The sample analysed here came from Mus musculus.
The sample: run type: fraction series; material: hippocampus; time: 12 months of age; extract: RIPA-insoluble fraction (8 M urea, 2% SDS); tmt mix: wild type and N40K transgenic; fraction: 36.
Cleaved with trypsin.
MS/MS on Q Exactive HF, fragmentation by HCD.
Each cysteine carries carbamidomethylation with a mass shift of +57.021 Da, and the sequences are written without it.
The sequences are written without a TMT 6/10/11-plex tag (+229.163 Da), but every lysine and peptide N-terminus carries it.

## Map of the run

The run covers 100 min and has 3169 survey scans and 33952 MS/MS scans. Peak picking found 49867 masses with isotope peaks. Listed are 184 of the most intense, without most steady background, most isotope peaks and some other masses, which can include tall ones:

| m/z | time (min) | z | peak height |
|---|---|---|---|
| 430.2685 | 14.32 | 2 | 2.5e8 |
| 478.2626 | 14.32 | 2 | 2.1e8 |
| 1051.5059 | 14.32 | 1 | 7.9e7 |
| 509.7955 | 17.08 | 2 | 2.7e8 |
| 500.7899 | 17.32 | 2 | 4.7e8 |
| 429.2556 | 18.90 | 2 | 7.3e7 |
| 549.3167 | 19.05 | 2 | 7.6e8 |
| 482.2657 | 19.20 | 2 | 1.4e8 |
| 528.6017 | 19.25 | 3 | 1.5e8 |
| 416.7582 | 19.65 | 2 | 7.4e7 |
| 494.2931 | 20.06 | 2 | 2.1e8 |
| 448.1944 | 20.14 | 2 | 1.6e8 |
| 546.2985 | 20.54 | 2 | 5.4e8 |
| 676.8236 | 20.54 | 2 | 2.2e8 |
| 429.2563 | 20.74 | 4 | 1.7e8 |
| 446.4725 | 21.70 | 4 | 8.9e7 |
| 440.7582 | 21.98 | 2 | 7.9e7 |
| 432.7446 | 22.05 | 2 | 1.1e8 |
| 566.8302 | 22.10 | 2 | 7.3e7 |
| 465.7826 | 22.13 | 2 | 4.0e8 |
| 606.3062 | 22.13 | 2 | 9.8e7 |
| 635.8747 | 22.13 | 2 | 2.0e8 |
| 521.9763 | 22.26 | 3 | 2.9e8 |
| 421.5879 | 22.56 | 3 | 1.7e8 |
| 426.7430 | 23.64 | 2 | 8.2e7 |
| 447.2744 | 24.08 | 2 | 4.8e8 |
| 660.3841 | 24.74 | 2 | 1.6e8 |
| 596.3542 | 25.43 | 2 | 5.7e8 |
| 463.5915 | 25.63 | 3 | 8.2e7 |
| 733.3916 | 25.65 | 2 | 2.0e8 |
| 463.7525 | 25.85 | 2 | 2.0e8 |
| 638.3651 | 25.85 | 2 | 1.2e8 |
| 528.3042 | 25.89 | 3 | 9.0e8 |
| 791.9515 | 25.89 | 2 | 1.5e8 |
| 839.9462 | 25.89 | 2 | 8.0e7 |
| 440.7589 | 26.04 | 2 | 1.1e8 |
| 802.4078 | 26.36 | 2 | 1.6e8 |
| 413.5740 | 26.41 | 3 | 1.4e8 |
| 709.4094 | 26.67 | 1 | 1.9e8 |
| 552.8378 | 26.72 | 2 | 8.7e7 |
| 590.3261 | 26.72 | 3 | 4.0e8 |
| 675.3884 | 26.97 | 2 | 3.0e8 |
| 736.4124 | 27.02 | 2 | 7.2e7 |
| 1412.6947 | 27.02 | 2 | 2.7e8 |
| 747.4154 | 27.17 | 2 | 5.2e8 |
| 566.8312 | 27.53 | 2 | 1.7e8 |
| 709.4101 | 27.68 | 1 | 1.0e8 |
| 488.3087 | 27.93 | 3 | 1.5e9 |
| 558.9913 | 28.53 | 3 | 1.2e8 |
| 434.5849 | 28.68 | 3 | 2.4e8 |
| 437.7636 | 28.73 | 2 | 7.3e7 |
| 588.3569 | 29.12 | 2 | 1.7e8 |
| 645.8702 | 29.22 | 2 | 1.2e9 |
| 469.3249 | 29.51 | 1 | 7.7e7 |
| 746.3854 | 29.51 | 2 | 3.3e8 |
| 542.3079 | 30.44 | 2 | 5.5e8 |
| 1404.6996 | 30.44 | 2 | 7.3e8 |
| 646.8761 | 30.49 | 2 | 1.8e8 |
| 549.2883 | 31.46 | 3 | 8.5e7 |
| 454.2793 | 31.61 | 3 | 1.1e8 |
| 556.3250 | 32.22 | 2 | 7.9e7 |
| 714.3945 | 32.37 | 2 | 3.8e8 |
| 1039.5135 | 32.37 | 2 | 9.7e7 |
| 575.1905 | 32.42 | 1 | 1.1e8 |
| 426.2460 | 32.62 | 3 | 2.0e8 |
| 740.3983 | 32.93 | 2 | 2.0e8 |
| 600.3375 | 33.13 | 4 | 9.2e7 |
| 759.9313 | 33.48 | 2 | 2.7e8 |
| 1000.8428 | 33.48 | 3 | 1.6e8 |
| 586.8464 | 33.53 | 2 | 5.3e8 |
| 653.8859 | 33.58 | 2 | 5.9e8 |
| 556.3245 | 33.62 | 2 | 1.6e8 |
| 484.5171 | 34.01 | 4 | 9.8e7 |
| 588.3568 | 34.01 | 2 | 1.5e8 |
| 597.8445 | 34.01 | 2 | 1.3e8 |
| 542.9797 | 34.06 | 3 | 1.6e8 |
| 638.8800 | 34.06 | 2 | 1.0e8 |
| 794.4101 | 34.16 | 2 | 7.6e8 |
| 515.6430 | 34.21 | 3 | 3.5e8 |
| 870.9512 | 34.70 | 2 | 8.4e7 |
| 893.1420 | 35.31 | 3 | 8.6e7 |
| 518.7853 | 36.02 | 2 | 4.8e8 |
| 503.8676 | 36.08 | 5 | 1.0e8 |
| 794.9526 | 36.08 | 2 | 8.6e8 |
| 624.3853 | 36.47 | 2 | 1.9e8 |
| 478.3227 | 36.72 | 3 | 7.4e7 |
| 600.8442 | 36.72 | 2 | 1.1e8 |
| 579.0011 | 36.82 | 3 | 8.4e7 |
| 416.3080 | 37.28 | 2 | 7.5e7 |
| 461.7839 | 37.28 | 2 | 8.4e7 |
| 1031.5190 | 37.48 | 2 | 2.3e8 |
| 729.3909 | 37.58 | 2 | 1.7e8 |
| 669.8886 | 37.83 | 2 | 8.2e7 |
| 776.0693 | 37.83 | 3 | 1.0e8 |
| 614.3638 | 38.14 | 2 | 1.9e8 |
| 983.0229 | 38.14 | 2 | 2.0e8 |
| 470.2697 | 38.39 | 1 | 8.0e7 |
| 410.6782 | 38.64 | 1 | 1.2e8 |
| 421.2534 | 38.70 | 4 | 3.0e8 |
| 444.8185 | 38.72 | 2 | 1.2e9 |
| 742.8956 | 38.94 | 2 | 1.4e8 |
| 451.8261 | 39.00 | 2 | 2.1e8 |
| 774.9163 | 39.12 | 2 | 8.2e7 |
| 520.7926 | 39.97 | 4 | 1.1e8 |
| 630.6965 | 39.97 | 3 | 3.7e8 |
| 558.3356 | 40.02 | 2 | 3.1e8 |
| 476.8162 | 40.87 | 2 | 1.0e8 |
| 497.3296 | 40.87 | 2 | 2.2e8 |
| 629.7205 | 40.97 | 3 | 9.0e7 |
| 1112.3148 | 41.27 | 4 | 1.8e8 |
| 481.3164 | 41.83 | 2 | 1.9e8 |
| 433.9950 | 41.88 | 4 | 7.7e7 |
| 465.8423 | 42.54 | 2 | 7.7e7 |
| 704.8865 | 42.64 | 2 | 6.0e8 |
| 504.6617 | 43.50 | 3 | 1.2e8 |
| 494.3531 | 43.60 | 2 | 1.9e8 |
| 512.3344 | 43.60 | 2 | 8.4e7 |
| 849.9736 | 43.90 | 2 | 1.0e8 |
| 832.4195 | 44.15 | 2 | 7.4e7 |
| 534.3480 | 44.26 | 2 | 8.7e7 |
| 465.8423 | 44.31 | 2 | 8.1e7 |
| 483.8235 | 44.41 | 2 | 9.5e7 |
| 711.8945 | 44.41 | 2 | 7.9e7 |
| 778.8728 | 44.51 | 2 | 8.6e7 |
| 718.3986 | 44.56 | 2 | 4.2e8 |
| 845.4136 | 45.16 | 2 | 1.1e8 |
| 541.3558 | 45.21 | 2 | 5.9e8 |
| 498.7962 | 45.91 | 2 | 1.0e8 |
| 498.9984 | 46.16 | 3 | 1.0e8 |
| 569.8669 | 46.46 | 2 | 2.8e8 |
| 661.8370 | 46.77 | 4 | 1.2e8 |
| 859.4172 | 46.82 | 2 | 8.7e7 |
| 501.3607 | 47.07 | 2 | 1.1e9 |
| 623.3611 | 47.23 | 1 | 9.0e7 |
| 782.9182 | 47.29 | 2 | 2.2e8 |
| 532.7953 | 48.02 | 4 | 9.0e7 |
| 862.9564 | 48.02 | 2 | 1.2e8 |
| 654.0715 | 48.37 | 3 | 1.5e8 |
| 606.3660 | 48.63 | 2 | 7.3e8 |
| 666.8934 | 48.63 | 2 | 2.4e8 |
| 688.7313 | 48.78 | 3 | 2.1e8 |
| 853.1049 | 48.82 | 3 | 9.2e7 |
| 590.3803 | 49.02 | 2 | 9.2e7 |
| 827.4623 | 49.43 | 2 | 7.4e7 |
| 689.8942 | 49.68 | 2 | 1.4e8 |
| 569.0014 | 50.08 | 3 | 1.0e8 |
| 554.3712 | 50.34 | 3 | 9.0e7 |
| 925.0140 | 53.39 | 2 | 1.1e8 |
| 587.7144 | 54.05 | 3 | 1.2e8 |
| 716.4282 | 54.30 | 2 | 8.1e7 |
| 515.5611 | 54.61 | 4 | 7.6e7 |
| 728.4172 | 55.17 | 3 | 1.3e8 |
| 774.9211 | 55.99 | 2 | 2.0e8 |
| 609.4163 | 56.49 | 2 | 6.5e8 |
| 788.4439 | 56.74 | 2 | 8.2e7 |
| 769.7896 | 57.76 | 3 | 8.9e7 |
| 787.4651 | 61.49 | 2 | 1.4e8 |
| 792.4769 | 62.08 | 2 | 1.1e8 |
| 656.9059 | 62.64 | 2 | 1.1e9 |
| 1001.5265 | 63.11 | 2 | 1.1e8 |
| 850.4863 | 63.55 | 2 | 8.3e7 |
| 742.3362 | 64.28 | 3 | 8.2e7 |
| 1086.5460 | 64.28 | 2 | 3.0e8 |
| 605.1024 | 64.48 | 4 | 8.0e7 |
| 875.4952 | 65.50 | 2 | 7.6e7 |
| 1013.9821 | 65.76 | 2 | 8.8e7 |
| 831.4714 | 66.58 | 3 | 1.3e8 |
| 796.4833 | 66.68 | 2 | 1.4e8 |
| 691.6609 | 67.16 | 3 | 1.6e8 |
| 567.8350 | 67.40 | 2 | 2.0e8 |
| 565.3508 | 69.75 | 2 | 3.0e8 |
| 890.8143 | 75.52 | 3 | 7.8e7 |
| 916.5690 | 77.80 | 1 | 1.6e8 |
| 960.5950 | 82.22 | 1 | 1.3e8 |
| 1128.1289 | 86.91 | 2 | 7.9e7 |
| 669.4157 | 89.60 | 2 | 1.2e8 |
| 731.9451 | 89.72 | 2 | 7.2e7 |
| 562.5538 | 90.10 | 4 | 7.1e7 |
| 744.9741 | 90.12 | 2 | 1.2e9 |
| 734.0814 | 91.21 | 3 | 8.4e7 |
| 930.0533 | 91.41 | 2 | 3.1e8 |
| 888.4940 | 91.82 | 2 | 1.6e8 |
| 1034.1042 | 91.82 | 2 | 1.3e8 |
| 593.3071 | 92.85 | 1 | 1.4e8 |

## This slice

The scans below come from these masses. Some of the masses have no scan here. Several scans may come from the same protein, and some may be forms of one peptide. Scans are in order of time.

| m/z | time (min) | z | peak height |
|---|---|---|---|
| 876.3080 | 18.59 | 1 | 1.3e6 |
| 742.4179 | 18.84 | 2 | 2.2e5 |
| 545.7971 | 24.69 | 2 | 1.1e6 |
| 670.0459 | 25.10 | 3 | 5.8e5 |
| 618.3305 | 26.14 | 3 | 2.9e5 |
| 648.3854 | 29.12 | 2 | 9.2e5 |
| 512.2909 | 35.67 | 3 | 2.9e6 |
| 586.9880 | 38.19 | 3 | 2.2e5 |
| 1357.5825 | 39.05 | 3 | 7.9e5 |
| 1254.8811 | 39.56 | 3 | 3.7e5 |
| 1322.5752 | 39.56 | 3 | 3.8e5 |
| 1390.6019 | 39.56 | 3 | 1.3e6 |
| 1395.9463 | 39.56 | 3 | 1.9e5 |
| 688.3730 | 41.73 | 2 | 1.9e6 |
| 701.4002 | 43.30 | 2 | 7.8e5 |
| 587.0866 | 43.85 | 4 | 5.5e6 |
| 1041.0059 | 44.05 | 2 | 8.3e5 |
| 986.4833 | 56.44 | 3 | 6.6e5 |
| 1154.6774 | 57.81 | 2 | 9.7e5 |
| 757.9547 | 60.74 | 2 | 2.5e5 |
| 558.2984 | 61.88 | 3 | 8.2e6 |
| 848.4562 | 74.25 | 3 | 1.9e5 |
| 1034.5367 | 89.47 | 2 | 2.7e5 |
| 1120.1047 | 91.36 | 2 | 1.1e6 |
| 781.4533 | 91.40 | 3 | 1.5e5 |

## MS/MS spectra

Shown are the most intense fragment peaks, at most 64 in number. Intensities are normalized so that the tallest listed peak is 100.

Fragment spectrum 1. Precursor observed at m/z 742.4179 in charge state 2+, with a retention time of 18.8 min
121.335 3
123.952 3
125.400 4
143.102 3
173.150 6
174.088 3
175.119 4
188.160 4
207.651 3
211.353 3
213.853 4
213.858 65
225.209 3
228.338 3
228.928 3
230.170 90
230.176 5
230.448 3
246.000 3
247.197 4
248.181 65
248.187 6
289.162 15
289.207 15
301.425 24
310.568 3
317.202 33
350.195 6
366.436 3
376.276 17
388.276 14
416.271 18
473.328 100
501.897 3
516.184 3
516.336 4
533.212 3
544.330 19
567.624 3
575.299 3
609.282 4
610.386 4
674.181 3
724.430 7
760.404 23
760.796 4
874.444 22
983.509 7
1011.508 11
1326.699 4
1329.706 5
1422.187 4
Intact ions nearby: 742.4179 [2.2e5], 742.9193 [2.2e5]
Possible identities:
- SVQTDNHPK | 99%
Source protein: Opioid binding protein/cell adhesion molecule-like (Opcml, G5E8G3)
Peak annotations:
ion	m/z
y1	376.276
y2	473.328
y3	610.386
y4	724.430
b1	317.202
b2	416.271
b3	544.330
b5	760.404
b6	874.444
b7	1011.508
a1	289.207
a2	388.276
a3	516.336
a7	983.509
whole tag	230.170

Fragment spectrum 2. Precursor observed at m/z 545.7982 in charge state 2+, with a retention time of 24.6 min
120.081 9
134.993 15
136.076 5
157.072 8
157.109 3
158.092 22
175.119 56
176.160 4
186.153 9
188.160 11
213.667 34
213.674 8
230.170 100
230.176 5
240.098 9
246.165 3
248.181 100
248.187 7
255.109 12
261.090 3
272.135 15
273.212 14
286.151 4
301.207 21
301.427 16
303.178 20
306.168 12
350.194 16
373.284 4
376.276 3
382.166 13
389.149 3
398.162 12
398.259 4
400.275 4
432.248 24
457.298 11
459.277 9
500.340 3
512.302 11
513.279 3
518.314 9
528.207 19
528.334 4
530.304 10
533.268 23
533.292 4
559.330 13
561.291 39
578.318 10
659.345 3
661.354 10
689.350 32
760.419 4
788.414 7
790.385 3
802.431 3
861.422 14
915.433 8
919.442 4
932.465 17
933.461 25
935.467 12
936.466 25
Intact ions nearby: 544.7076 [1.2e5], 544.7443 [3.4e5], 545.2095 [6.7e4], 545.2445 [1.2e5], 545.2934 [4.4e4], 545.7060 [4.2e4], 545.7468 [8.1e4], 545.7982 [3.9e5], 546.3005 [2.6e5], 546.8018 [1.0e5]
Possible identities:
- AMEQLNR | 99%
Source protein: E3 ubiquitin-protein ligase HACE1 (Hace1, Q3U0D9)
Peak annotations:
ion	m/z
y1	175.119
y4	530.304
y5	659.345
y6	790.385
b1	301.207
b2	432.248
b3	561.291
b4	689.350
b5	802.431
y1-H2O	157.109
y1-NH3	158.092
y2-NH3	272.135
y4-NH3	513.279
a1	273.212
a3	533.292
a4	661.354
internal MEQ	389.149
whole tag	230.170

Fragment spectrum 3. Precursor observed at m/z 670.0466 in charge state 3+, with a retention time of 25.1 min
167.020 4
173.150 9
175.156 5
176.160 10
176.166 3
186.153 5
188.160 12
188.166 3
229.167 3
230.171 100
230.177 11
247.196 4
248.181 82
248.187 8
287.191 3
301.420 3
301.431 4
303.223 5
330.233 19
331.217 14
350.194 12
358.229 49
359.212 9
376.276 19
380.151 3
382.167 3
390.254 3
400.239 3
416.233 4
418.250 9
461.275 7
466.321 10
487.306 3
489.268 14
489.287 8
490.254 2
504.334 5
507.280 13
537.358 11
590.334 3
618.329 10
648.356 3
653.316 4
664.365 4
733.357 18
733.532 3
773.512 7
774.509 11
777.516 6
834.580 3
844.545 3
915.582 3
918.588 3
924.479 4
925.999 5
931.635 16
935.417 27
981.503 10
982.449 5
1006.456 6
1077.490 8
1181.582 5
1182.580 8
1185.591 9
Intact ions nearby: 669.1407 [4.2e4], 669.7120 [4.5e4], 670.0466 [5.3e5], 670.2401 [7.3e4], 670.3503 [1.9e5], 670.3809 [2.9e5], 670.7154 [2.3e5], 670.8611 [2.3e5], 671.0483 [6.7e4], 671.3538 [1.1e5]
Possible identities:
- TSAEDSDAAPTKK | 99%
Source protein: Nucleolar GTP-binding protein 2 (Gnl2, Q99LH1)
Peak annotations:
ion	m/z
y1	376.276
y2	733.532
y3	834.580
y4	931.635
y4++	466.321
y6++	537.358
y10+++	507.280
b1	331.217
b2	418.250
b3	489.287
b4	618.329
b5	733.357
b7	935.417
b8	1006.456
b9	1077.490
b2-H2O	400.239
a1	303.223
a2	390.254
a4	590.334
p-NH3+++	664.365
whole tag	230.171

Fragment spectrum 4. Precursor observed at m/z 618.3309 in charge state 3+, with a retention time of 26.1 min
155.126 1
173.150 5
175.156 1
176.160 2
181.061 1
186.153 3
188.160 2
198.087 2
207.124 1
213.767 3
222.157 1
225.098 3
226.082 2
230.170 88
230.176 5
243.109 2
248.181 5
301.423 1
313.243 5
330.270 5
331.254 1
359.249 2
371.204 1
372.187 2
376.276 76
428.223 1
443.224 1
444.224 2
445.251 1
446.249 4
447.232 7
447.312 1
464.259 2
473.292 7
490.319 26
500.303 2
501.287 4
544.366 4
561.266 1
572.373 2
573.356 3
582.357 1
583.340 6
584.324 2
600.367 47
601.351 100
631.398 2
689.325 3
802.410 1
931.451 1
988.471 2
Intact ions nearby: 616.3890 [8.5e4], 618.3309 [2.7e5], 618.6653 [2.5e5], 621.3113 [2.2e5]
Possible identities:
- NGCQLEGPHSPAK | 99%
Source protein: Testis-specific Y-encoded-like protein 4 (Tspyl4, Q8VD63)
Peak annotations:
ion	m/z
y1	376.276
y2	447.312
y3	544.366
y4	631.398
b3	561.266
b4	689.325
b5	802.410
b6	931.451
b7	988.471
y1-NH3	359.249
whole tag	230.170

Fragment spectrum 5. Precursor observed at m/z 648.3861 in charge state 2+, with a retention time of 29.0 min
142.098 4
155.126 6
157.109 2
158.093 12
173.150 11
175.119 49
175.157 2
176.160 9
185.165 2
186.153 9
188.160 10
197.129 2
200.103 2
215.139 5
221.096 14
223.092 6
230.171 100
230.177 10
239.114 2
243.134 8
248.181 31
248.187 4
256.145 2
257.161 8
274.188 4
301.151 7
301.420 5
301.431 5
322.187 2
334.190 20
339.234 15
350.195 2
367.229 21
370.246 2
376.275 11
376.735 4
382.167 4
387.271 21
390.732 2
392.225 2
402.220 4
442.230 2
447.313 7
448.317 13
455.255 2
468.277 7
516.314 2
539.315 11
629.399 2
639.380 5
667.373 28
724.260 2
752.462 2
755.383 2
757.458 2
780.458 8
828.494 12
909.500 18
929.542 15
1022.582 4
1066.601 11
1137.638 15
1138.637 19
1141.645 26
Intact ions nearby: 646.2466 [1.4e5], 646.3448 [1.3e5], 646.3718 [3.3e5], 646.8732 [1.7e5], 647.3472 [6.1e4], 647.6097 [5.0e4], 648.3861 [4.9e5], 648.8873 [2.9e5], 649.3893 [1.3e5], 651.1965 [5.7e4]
Possible identities:
- HTAQIEIVR | 99%
Source protein: Inositol 1,4,5-trisphosphate-gated calcium channel ITPR1 (Itpr1, P11881) (or a close relative)
Peak annotations:
ion	m/z
y1	175.119
y2	274.188
y3	387.271
y4	516.314
y5	629.399
y6	757.458
y7	828.494
y8	929.542
b1	367.229
b2	468.277
b3	539.315
b4	667.373
b4++	334.190
b5	780.458
b5++	390.732
b6	909.500
b6++	455.255
b7	1022.582
y1-H2O	157.109
y1-NH3	158.093
y2-NH3	257.161
y3-NH3	370.246
a1	339.234
a5	752.462
p-H2O++	639.380
internal AQ	200.103
internal IE-CO	215.139
internal IE	243.134
internal TAQ	301.151
internal AQIE	442.230
whole tag	230.171

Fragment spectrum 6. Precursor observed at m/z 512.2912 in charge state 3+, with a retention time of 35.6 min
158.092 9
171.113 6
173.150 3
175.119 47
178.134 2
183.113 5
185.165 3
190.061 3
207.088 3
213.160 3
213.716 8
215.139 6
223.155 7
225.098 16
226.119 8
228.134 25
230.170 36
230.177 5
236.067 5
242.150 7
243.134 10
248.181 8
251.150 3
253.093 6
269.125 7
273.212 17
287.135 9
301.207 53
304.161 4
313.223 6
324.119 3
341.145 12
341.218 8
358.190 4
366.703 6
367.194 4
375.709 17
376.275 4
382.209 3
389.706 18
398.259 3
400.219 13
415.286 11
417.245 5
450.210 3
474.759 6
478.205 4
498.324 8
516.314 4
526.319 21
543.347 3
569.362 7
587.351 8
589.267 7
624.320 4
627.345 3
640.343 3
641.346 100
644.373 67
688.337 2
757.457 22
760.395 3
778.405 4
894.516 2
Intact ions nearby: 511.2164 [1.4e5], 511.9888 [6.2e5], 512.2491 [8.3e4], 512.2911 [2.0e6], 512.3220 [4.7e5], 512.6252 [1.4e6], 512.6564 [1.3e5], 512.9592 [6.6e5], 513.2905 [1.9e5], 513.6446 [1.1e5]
Possible identities:
- APQDHIGAVLER | 99%
Source protein: Nucleolar GTP-binding protein 2 (Gnl2, Q99LH1)
Peak annotations:
ion	m/z
y1	175.119
y2	304.161
y3	417.245
y4	516.314
y5	587.351
y6	644.373
y7	757.457
y8	894.516
b1	301.207
b2	398.259
b3	526.319
b4	641.346
b5	778.405
b5++	389.706
b7++	474.759
y1-NH3	158.092
y2-NH3	287.135
y3-NH3	400.219
y6-NH3	627.345
b4-NH3	624.320
b5-H2O	760.395
a1	273.212
a3	498.324
internal IG	171.113
internal VL-CO	185.165
internal VL	213.160
internal LE-CO	215.139
internal HI-CO	223.155
internal DH-CO	225.098
internal PQ	226.119
internal GAV	228.134
internal IGA	242.150
internal LE	243.134
internal HI	251.150
internal DH	253.093
internal PQD	341.145
internal IGAV	341.218
internal PQDH	478.205
whole tag	230.170

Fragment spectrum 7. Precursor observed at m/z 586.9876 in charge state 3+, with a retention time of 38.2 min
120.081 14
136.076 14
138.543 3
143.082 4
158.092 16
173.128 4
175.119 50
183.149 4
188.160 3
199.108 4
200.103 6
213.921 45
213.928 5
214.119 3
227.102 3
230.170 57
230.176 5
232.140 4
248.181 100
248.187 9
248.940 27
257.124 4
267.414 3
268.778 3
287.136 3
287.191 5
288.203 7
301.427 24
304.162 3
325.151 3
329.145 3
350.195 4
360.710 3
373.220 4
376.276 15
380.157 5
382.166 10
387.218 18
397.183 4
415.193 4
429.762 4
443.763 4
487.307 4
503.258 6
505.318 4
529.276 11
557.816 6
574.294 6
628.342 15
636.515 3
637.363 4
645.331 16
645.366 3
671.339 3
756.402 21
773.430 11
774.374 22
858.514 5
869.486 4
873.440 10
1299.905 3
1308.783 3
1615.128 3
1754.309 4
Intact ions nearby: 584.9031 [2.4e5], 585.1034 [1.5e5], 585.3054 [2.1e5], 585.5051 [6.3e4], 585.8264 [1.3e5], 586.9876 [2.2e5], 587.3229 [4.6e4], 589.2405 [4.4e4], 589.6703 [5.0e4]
Possible identities:
- RCVQLVEAAAQER | 99%
Source protein: Myomegalin (Pde4dip, Q80YT7)
Peak annotations:
ion	m/z
y1	175.119
y2	304.162
y4	503.258
y5	574.294
y6	645.331
y7	774.374
y8	873.440
b3	645.366
b4	773.430
b4++	387.218
b5++	443.763
b7++	557.816
y1-NH3	158.092
y2-NH3	287.136
y3-NH3	415.193
b2-NH3	529.276
b3-NH3	628.342
b4-NH3	756.402
b5-NH3	869.486
internal AAA	214.119
internal AQE	329.145
whole tag	230.170

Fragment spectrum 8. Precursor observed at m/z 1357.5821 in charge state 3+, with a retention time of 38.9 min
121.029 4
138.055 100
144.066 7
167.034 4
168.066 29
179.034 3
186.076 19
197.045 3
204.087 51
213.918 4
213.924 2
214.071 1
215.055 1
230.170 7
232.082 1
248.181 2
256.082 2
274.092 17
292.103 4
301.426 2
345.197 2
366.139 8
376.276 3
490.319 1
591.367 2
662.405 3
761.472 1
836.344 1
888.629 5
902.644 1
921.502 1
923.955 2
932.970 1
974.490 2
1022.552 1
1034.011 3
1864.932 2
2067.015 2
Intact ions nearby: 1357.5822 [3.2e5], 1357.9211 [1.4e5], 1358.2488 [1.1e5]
Possible identities: unassigned

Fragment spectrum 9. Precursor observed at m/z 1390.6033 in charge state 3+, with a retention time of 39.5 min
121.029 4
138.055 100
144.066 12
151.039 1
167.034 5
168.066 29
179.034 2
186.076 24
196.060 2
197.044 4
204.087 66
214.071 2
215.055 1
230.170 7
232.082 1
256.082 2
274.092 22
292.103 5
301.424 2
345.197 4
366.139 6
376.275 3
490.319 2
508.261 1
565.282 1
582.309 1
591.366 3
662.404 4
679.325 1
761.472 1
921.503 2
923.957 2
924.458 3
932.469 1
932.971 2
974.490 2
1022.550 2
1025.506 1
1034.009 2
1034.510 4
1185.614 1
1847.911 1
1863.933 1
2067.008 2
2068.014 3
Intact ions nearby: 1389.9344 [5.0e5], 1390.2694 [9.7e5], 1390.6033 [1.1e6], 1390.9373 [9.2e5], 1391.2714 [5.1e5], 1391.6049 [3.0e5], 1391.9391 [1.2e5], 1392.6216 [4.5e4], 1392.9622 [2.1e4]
Possible identities:
- DYGNYTCVATNK plus an N-glycan near 2305 Da; its composition is open, taking the precursor as the M+1 isotope peak | 90%
Source protein: Opioid binding protein/cell adhesion molecule-like (Opcml, G5E8G3)
Peak annotations:
ion	m/z
y1	376.275
y2	490.319
y3	591.366
y4	662.404
y5	761.472
y6	921.503
y7	1022.550
y8	1185.614
b1	345.197
b2	508.261
b3	565.282
b4	679.325
HexNAc fragment oxonium	138.055
HexNAc fragment oxonium	144.066
HexNAc-2H2O oxonium	168.066
HexNAc-H2O oxonium	186.076
HexNAc oxonium	204.087
HexHexNAc oxonium	366.139
Y0++	932.469
Y1++	1034.009
Y0	1863.933
Y1	2067.008
whole tag	230.170
Y0++ 13C	932.971
Y1++ 13C	1034.510
Y1 13C	2068.014

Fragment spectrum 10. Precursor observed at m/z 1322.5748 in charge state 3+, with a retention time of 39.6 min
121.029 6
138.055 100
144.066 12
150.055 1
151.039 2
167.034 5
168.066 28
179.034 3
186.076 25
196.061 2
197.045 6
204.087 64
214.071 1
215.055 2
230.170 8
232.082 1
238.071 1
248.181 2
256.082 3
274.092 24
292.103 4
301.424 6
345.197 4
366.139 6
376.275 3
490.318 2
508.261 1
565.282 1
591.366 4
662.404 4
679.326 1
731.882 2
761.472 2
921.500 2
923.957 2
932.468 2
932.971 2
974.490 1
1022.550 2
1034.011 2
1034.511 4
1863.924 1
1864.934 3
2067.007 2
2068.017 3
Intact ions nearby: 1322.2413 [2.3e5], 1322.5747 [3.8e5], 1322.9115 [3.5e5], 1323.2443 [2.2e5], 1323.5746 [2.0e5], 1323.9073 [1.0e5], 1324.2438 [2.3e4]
Possible identities:
- DYGNYTCVATNK, glycosylated (about 2102 Da of glycan, composition uncertain) | 90%
Source protein: Opioid binding protein/cell adhesion molecule-like (Opcml, G5E8G3)
Peak annotations:
ion	m/z
y1	376.275
y2	490.318
y3	591.366
y4	662.404
y5	761.472
y6	921.500
y7	1022.550
b1	345.197
b2	508.261
b3	565.282
b4	679.326
HexNAc fragment oxonium	138.055
HexNAc fragment oxonium	144.066
HexNAc-2H2O oxonium	168.066
HexNAc-H2O oxonium	186.076
HexNAc oxonium	204.087
HexHexNAc oxonium	366.139
Y0++	932.468
Y1++	1034.011
Y0	1863.924
Y1	2067.007
whole tag	230.170
Y0++ 13C	932.971
Y1++ 13C	1034.511
Y1 13C	2068.017

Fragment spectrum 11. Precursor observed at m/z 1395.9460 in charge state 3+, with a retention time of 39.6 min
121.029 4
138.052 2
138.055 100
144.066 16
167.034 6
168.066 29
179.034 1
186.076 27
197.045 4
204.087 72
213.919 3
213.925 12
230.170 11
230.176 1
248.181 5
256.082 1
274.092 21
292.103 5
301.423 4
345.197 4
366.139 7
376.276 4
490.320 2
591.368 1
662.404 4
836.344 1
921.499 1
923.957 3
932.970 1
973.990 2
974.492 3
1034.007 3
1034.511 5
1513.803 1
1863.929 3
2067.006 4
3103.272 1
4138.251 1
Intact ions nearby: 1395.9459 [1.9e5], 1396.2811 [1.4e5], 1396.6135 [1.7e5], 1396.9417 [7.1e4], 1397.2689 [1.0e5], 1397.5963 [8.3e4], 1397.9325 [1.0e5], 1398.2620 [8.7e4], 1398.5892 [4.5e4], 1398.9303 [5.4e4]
Possible identities:
- DYGNYTCVATNK with an N-glycan of about 2321 Da, composition not settled, taking the precursor as the M+1 isotope peak | 90%
Source protein: Opioid binding protein/cell adhesion molecule-like (Opcml, G5E8G3)
Peak annotations:
ion	m/z
y1	376.276
y2	490.320
y3	591.368
y4	662.404
y6	921.499
b1	345.197
HexNAc fragment oxonium	138.055
HexNAc fragment oxonium	144.066
HexNAc-2H2O oxonium	168.066
HexNAc-H2O oxonium	186.076
HexNAc oxonium	204.087
HexHexNAc oxonium	366.139
Y1++	1034.007
Y0	1863.929
Y1	2067.006
whole tag	230.170
Y1++ 13C	1034.511

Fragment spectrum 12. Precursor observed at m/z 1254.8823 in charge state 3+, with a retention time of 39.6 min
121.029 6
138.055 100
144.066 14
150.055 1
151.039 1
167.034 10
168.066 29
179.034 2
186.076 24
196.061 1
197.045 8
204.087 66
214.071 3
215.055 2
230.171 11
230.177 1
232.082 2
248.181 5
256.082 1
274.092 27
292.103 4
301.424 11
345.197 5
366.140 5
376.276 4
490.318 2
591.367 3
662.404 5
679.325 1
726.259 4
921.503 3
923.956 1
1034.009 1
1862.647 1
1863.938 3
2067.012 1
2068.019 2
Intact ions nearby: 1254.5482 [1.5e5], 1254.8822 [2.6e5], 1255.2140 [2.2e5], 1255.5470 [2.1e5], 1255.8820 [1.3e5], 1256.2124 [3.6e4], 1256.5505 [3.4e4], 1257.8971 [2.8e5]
Possible identities:
- DYGNYTCVATNK plus an N-glycan near 1899 Da; its composition is open | 90%
Source protein: Opioid binding protein/cell adhesion molecule-like (Opcml, G5E8G3)
Peak annotations:
ion	m/z
y1	376.276
y2	490.318
y3	591.367
y4	662.404
y6	921.503
b1	345.197
b4	679.325
HexNAc fragment oxonium	138.055
HexNAc fragment oxonium	144.066
HexNAc-2H2O oxonium	168.066
HexNAc-H2O oxonium	186.076
HexNAc oxonium	204.087
HexHexNAc oxonium	366.140
Y1++	1034.009
Y0	1863.938
Y1	2067.012
whole tag	230.171
Y1 13C	2068.019

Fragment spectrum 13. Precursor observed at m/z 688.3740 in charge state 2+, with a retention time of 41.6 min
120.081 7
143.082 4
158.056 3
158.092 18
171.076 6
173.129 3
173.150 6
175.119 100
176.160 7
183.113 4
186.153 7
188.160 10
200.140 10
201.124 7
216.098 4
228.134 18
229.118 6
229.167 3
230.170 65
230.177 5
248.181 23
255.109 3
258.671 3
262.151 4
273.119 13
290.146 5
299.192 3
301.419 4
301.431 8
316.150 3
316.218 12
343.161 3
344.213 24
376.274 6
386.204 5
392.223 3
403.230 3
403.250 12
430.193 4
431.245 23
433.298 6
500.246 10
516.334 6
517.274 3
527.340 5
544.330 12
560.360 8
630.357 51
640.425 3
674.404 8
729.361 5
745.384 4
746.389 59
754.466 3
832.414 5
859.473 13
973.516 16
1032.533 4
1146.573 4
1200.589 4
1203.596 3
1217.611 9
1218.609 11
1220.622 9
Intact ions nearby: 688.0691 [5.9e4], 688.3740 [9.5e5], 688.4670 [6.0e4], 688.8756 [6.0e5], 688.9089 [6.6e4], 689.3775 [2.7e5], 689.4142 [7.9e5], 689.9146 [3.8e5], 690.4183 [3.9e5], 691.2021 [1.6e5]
Possible identities:
- NSLSDLNIDR | 99%
Source protein: Rho GTPase-activating protein 35 (Arhgap35, Q91YM2)
Peak annotations:
ion	m/z
y1	175.119
y2	290.146
y3	403.230
y4	517.274
y5	630.357
y6	745.384
y7	832.414
y9	1032.533
b1	344.213
b2	431.245
b3	544.330
b5	746.389
b6	859.473
b7	973.516
y1-NH3	158.092
y2-NH3	273.119
y3-NH3	386.204
y4-NH3	500.246
b5-NH3	729.361
a1	316.218
a2	403.250
a3	516.334
internal SL-CO	173.129
internal SL-H2O	183.113
internal LN-CO	200.140
internal SL	201.124
internal LN	228.134
internal DL	229.118
internal LSD	316.150
internal DLN	343.161
internal SDLN	430.193
whole tag	230.170

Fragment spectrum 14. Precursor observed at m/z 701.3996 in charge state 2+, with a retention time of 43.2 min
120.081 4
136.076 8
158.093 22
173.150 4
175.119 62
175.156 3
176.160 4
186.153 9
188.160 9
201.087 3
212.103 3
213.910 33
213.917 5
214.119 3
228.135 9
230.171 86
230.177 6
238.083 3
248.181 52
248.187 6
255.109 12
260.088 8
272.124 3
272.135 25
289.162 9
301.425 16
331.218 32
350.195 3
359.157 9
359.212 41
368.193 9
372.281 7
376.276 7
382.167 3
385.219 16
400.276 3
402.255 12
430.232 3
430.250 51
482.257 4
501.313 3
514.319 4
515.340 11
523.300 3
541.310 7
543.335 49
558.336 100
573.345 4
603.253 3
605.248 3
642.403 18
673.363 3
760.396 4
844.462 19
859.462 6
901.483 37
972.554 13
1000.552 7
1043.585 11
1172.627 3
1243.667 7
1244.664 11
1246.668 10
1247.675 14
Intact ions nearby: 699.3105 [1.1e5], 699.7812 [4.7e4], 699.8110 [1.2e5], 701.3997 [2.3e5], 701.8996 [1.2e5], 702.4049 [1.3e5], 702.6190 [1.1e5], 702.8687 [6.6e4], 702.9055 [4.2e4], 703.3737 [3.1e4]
Possible identities:
- EALVSDGVLNR | 99%
Source protein: Intraflagellar transport protein 52 homolog (Ift52, Q62559)
Peak annotations:
ion	m/z
y1	175.119
y2	289.162
y4	501.313
y5	558.336
y6	673.363
y7	760.396
y8	859.462
y8++	430.232
y9	972.554
y10	1043.585
b1	359.212
b2	430.250
b3	543.335
b4	642.403
b6	844.462
b7	901.483
b8	1000.552
y1-NH3	158.093
y2-NH3	272.135
y3-NH3	385.219
y5-NH3	541.310
a1	331.218
a2	402.255
a3	515.340
internal LN	228.135
internal SDG	260.088
internal DGV	272.124
internal VSDG	359.157
whole tag	230.171

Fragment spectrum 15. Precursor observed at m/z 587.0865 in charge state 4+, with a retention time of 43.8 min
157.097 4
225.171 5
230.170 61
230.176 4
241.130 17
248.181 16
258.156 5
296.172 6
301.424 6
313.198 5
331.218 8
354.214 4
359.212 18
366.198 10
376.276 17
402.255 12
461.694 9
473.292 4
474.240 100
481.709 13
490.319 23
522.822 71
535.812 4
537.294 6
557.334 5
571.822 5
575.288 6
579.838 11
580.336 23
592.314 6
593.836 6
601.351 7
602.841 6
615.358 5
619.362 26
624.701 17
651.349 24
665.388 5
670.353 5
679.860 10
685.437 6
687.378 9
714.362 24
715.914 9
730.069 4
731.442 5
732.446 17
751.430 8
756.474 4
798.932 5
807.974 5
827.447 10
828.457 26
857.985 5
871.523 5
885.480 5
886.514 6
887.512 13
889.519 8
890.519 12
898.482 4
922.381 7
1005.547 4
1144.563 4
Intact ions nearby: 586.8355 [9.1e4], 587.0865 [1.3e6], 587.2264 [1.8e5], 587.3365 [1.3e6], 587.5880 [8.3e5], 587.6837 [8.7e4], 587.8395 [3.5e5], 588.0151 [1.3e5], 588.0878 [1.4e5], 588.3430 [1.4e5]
Possible identities:
- EDTRLATGLDGVRIENK | 99%
Source protein: Opioid binding protein/cell adhesion molecule-like (Opcml, G5E8G3)
Peak annotations:
ion	m/z
y1	376.276
y2	490.319
y3	619.362
y4	732.446
y7++	522.822
y8++	580.336
y10++	665.388
y11++	715.914
y12++	751.430
y13++	807.974
y15+++	624.701
b1	359.212
b2	474.240
b3	575.288
b4++	366.198
b8++	537.294
b9++	593.836
b10++	651.349
b11++	679.860
y2-NH3	473.292
y3-H2O	601.351
y5-NH3	871.523
y8-NH3++	571.822
b4-NH3	714.362
b5-NH3	827.447
b6-NH3	898.482
b13-NH3++	798.932
a1	331.218
internal GV	157.097
internal TR	258.156
internal GVR	313.198
whole tag	230.170

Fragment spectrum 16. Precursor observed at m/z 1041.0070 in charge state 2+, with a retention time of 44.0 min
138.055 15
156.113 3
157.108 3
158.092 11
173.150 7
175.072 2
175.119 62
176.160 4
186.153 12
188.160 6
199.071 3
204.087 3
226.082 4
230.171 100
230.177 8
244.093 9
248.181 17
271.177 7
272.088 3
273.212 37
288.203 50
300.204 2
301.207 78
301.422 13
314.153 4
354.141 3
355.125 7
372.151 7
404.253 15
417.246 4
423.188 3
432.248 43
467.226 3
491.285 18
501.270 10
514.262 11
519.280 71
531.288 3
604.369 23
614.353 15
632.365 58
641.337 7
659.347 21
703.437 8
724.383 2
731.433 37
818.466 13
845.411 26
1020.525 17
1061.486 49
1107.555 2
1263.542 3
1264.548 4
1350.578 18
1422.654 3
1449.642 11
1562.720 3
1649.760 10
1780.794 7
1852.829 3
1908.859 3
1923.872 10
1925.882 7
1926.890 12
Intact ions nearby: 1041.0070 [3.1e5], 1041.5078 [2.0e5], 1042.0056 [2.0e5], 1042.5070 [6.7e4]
Possible identities:
- AMSLVSSDSEGEQNELR | 99%
Source protein: Inositol 1,4,5-trisphosphate-gated calcium channel ITPR1 (Itpr1, P11881)
Peak annotations:
ion	m/z
y1	175.119
y2	288.203
y3	417.246
y4	531.288
y5	659.347
y7	845.411
y9	1061.486
y11	1263.542
y12	1350.578
y13	1449.642
y14	1562.720
y15	1649.760
y16	1780.794
b1	301.207
b2	432.248
b3	519.280
b4	632.365
b5	731.433
b6	818.466
b8	1020.525
b9	1107.555
b12	1422.654
y1-H2O	157.108
y1-NH3	158.092
y2-NH3	271.177
y4-NH3	514.262
y5-H2O	641.337
b3-H2O	501.270
b4-H2O	614.353
a1	273.212
a2	404.253
a3	491.285
a4	604.369
a5	703.437
internal SS	175.072
internal NE-H2O	226.082
internal NE	244.093
internal EQN-H2O	354.141
internal EQN	372.151
whole tag	230.171
y11 13C	1264.548

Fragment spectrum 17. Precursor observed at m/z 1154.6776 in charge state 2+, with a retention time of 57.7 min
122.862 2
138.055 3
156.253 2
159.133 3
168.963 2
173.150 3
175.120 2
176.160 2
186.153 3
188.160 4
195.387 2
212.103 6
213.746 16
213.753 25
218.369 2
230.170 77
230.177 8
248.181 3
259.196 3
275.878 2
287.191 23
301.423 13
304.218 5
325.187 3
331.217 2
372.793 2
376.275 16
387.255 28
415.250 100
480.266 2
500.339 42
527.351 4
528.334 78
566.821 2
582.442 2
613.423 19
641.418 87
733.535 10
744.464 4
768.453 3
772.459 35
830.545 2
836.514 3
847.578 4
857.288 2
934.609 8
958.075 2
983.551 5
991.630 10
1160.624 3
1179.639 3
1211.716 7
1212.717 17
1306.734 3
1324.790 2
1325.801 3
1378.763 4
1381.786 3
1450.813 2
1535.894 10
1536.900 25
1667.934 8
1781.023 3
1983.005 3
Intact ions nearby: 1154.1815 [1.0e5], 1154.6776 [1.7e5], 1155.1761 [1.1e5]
Possible identities: not identified
A peptide near this m/z would explain some peaks: GQILMPNIGYGSNKK (2+), giving y1 376.275, b2 415.250, b3 528.334, b4 641.418, y2 733.535, b5 772.459, y3 847.578, y4 934.609, b7 983.551, y5 991.630, y7 1211.716, y10 1535.894

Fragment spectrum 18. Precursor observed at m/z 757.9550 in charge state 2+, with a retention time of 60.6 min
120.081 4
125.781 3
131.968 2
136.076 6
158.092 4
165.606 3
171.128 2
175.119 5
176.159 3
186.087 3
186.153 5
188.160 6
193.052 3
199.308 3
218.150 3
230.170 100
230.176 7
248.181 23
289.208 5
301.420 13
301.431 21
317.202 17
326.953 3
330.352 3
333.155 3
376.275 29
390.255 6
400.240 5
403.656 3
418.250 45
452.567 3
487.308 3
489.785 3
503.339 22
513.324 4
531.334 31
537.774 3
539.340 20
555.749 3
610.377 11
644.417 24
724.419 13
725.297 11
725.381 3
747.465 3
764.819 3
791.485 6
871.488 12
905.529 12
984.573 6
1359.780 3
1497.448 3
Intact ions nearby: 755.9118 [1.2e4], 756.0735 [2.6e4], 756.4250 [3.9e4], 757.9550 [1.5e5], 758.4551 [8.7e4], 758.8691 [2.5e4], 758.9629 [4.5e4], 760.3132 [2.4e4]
Possible identities:
- STILFNAYK | 99%
Source protein: Intraflagellar transport protein 52 homolog (Ift52, Q62559)
Peak annotations:
ion	m/z
y1	376.275
y2	539.340
y3	610.377
y4	724.419
y5	871.488
y6	984.573
b1	317.202
b2	418.250
b3	531.334
b4	644.417
b5	791.485
b6	905.529
b2-H2O	400.240
b3-H2O	513.324
a1	289.208
a2	390.255
a3	503.339
internal NA-CO	158.092
internal NA	186.087
internal FNA	333.155
imm F	120.081
imm Y	136.076
whole tag	230.170

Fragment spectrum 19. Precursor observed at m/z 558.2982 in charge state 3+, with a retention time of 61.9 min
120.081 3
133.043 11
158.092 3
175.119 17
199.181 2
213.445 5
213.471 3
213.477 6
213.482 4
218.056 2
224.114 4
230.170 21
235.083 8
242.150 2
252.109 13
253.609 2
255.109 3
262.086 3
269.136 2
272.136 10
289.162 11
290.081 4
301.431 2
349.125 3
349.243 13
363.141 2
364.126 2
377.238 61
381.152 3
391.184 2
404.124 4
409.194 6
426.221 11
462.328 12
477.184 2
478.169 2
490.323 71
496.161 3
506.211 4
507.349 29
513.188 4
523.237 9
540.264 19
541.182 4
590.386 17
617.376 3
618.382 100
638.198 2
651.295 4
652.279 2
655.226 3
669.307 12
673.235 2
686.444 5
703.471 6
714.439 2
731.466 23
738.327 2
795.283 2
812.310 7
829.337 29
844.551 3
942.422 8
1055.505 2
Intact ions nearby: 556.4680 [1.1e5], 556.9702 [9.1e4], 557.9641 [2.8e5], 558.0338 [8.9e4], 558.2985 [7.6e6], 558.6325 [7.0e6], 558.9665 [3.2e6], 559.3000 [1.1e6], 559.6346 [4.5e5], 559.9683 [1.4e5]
Possible identities:
- FLQLLCENHNR | 99%
Source protein: Inositol 1,4,5-trisphosphate-gated calcium channel ITPR1 (Itpr1, P11881) (or a close relative)
Peak annotations:
ion	m/z
y1	175.119
y2	289.162
y3	426.221
y4	540.264
y5	669.307
y6	829.337
y7	942.422
y8	1055.505
b1	377.238
b2	490.323
b3	618.382
b4	731.466
b5	844.551
y1-NH3	158.092
y2-NH3	272.136
y3-NH3	409.194
y4-NH3	523.237
y5-H2O	651.295
y5-NH3	652.279
y6-NH3	812.310
b4-NH3	714.439
a1	349.243
a2	462.328
a3	590.386
a4	703.471
internal NH-CO	224.114
internal LQ	242.150
internal NH	252.109
internal CE-CO	262.086
internal CE	290.081
internal ENH-H2O	363.141
internal ENH	381.152
internal CEN	404.124
internal CENH	541.182
imm F	120.081
imm C(cam)	133.043
whole tag	230.170

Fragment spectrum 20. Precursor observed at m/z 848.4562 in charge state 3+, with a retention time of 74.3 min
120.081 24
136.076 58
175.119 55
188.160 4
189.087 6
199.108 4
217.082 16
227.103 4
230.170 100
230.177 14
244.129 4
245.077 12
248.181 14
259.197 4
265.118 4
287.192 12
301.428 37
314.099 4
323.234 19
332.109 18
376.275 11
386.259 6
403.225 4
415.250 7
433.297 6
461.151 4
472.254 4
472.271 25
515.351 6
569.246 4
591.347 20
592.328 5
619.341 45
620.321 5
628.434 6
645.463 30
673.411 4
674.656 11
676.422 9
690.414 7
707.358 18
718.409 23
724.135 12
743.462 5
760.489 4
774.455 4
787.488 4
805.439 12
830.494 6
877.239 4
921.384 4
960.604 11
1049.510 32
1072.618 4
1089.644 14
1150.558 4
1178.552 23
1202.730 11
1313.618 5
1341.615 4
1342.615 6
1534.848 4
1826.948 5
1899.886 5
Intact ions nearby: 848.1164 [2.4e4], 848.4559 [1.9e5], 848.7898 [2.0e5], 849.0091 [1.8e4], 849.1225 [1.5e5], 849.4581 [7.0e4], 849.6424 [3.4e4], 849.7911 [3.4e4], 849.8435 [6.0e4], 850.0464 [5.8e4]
Possible identities:
- GQGFVSEDEYLEISDIKR | 99%
Source protein: Opioid binding protein/cell adhesion molecule-like (Opcml, G5E8G3)
Peak annotations:
ion	m/z
y1	175.119
y3	645.463
y3++	323.234
y4	760.489
y6	960.604
y7	1089.644
y8	1202.730
b1	287.192
b2	415.250
b3	472.271
b4	619.341
b5	718.409
b6	805.439
b8	1049.510
b9	1178.552
b10	1341.615
y2-NH3	515.351
y3-NH3	628.434
y4-NH3	743.462
y5-NH3	830.494
y7-NH3	1072.618
a1	259.197
a4	591.347
a5	690.414
a9	1150.558
a10	1313.618
internal SE-CO	189.087
internal SE	217.082
internal ED	245.077
internal SED-H2O	314.099
internal SED	332.109
internal SEDE	461.151
internal SDIK	673.411
imm F	120.081
imm Y	136.076
whole tag	230.170
b10 13C	1342.615

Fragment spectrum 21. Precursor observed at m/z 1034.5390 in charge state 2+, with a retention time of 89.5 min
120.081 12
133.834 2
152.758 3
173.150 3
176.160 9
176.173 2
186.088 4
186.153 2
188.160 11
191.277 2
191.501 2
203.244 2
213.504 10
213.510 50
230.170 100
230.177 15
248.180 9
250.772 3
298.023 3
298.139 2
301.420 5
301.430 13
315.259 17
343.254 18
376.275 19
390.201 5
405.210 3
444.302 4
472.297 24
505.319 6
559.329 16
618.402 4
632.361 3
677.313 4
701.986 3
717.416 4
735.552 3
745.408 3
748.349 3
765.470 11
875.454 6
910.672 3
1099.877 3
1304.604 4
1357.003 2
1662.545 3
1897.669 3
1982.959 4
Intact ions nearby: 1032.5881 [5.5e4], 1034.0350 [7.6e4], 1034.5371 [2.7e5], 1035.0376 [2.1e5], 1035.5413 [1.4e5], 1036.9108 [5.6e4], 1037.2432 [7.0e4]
Possible identities:
- IESWENAEDFLEK | 99%
Source protein: Nucleolar GTP-binding protein 2 (Gnl2, Q99LH1)
Peak annotations:
ion	m/z
y1	376.275
y2	505.319
y3	618.402
y4	765.470
b1	343.254
b2	472.297
b3	559.329
b4	745.408
a1	315.259
a2	444.302
a4	717.416
internal FLE	390.201
imm F	120.081
whole tag	230.170

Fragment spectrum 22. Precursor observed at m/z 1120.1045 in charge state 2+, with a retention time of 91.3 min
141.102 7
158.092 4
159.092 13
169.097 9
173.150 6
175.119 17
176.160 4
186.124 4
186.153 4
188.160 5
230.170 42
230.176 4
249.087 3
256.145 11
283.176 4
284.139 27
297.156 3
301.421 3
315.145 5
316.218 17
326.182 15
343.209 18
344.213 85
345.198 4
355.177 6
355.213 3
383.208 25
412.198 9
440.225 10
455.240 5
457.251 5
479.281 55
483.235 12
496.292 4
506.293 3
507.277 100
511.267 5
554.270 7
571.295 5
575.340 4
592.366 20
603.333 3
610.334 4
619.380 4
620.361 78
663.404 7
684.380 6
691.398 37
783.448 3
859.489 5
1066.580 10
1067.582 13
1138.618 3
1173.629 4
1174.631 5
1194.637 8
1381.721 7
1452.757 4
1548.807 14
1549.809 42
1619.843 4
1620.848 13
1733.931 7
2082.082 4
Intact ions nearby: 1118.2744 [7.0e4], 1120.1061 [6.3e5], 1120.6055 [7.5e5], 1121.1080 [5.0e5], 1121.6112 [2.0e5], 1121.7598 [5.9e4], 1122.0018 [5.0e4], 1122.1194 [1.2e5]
Possible identities:
- NYLAPAWGAPWVINNPAR | 99%
Source protein: BTB/POZ domain-containing protein 17 (Btbd17, Q9DB72)
Peak annotations:
ion	m/z
y1	175.119
y3	343.209
y4	457.251
y5	571.295
y6	684.380
y7	783.448
y9	1066.580
y11	1194.637
y14	1548.807
y15	1619.843
b1	344.213
b2	507.277
b3	620.361
b4	691.398
b6	859.489
b9	1173.629
y1-NH3	158.092
y3-NH3	326.182
y4-NH3	440.225
y5-NH3	554.270
b3-NH3	603.333
a1	316.218
a2	479.281
a3	592.366
a4	663.404
internal AP-CO	141.102
internal AP	169.097
internal PW-CO	256.145
internal PW	284.139
internal AWG	315.145
internal PAW	355.177
internal PWV	383.208
internal PAWG	412.198
internal PAWGA	483.235
internal PWVI	496.292
internal PWVIN	610.334
imm W	159.092
whole tag	230.170
b9 13C	1174.631

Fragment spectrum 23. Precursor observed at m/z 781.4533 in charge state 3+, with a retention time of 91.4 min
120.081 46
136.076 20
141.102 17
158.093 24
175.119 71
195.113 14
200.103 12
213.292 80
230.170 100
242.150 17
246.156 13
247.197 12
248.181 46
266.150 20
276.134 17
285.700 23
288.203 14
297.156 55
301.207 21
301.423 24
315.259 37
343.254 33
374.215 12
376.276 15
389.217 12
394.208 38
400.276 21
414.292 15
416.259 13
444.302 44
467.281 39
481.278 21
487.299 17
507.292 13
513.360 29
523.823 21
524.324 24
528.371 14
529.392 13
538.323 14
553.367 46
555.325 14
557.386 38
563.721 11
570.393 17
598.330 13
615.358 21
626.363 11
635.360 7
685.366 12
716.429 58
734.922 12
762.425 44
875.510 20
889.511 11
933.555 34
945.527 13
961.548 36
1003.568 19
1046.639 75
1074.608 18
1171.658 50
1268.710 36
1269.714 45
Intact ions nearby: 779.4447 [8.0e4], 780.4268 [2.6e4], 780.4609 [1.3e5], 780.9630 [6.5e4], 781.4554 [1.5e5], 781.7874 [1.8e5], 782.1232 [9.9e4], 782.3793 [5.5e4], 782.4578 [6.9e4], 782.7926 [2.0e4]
Possible identities:
- AIRYPMIPPAQLFQLQAR | 99%
Source protein: BTB/POZ domain-containing protein 17 (Btbd17, Q9DB72)
Peak annotations:
ion	m/z
y1	175.119
y2	246.156
y3	374.215
y4	487.299
y5	615.358
y6	762.425
y7	875.510
y8	1003.568
y9	1074.608
y10	1171.658
y11	1268.710
b1	301.207
b2	414.292
b3	570.393
b3++	285.700
b6	961.548
b6++	481.278
y1-NH3	158.093
y5-NH3	598.330
b3-NH3	553.367
b4-NH3	716.429
b9-NH3++	626.363
a6	933.555
internal PPA	266.150
internal PAQ	297.156
internal QLF	389.217
internal PPAQ	394.208
internal PPAQL	507.292
internal PAQLFQ	685.366
imm F	120.081
imm Y	136.076
whole tag	230.170
y11 13C	1269.714

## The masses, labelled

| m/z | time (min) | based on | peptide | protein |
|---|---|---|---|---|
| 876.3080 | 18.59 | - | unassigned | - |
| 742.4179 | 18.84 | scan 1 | SVQTDNHPK | Opcml |
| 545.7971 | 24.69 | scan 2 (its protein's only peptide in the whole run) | AMEQLNR | Hace1 (rests on one peptide) |
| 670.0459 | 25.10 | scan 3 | TSAEDSDAAPTKK | Gnl2 |
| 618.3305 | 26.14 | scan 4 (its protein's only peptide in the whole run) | NGCQLEGPHSPAK | Tspyl4 (rests on one peptide) |
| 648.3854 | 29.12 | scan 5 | HTAQIEIVR | Itpr1 (or a close relative) |
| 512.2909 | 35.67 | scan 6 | APQDHIGAVLER | Gnl2 |
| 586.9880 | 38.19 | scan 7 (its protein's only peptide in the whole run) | RCVQLVEAAAQER | Pde4dip (rests on one peptide) |
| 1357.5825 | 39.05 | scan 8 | unassigned | - |
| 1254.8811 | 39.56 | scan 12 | DYGNYTCVATNK plus an N-glycan near 1899 Da; its composition is open | Opcml |
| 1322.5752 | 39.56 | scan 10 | DYGNYTCVATNK carrying about 2102 Da of N-glycan of unsettled composition | Opcml |
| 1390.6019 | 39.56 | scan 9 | DYGNYTCVATNK plus an N-glycan near 2305 Da; its composition is open, taking the precursor as the M+1 isotope peak | Opcml |
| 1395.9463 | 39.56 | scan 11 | DYGNYTCVATNK with an N-glycan of about 2321 Da, composition not settled, taking the precursor as the M+1 isotope peak | Opcml |
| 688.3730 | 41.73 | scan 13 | NSLSDLNIDR | Arhgap35 |
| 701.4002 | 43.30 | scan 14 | EALVSDGVLNR | Ift52 |
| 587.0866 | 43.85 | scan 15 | EDTRLATGLDGVRIENK | Opcml |
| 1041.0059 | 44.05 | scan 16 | AMSLVSSDSEGEQNELR | Itpr1 |
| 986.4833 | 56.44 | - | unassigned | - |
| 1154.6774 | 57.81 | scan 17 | unassigned | - |
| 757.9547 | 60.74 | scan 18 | STILFNAYK | Ift52 |
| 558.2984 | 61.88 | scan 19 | FLQLLCENHNR | Itpr1 (or a close relative) |
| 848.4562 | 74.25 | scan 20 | GQGFVSEDEYLEISDIKR | Opcml |
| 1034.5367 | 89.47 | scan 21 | IESWENAEDFLEK | Gnl2 |
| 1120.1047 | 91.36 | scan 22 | NYLAPAWGAPWVINNPAR | Btbd17 |
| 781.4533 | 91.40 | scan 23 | AIRYPMIPPAQLFQLQAR | Btbd17 |

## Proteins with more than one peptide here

- Scans 1, 9, 10, 11, 12, 15 and 20: 4 peptides of Opioid binding protein/cell adhesion molecule-like (Opcml, G5E8G3). These scans cover residues 116-124, 177-194, 259-275 and 290-301 of its 345 residues.
- Scans 3, 6 and 21: 3 peptides of Nucleolar GTP-binding protein 2 (Gnl2, Q99LH1). These scans cover residues 389-400, 412-424 and 642-654 of its 728 residues.
- Scans 5, 16 and 19: 3 peptides of Inositol 1,4,5-trisphosphate-gated calcium channel ITPR1 (Itpr1, P11881). These scans cover residues 1971-1981, 2191-2199 and 2679-2695 of its 2749 residues. 2 of the peptides could also come from a close relative.
- Scans 14 and 18: 2 peptides of Intraflagellar transport protein 52 homolog (Ift52, Q62559). These scans cover residues 7-15 and 128-138 of its 426 residues.
- Scans 22 and 23: 2 peptides of BTB/POZ domain-containing protein 17 (Btbd17, Q9DB72). These scans cover residues 254-271 and 315-332 of its 478 residues.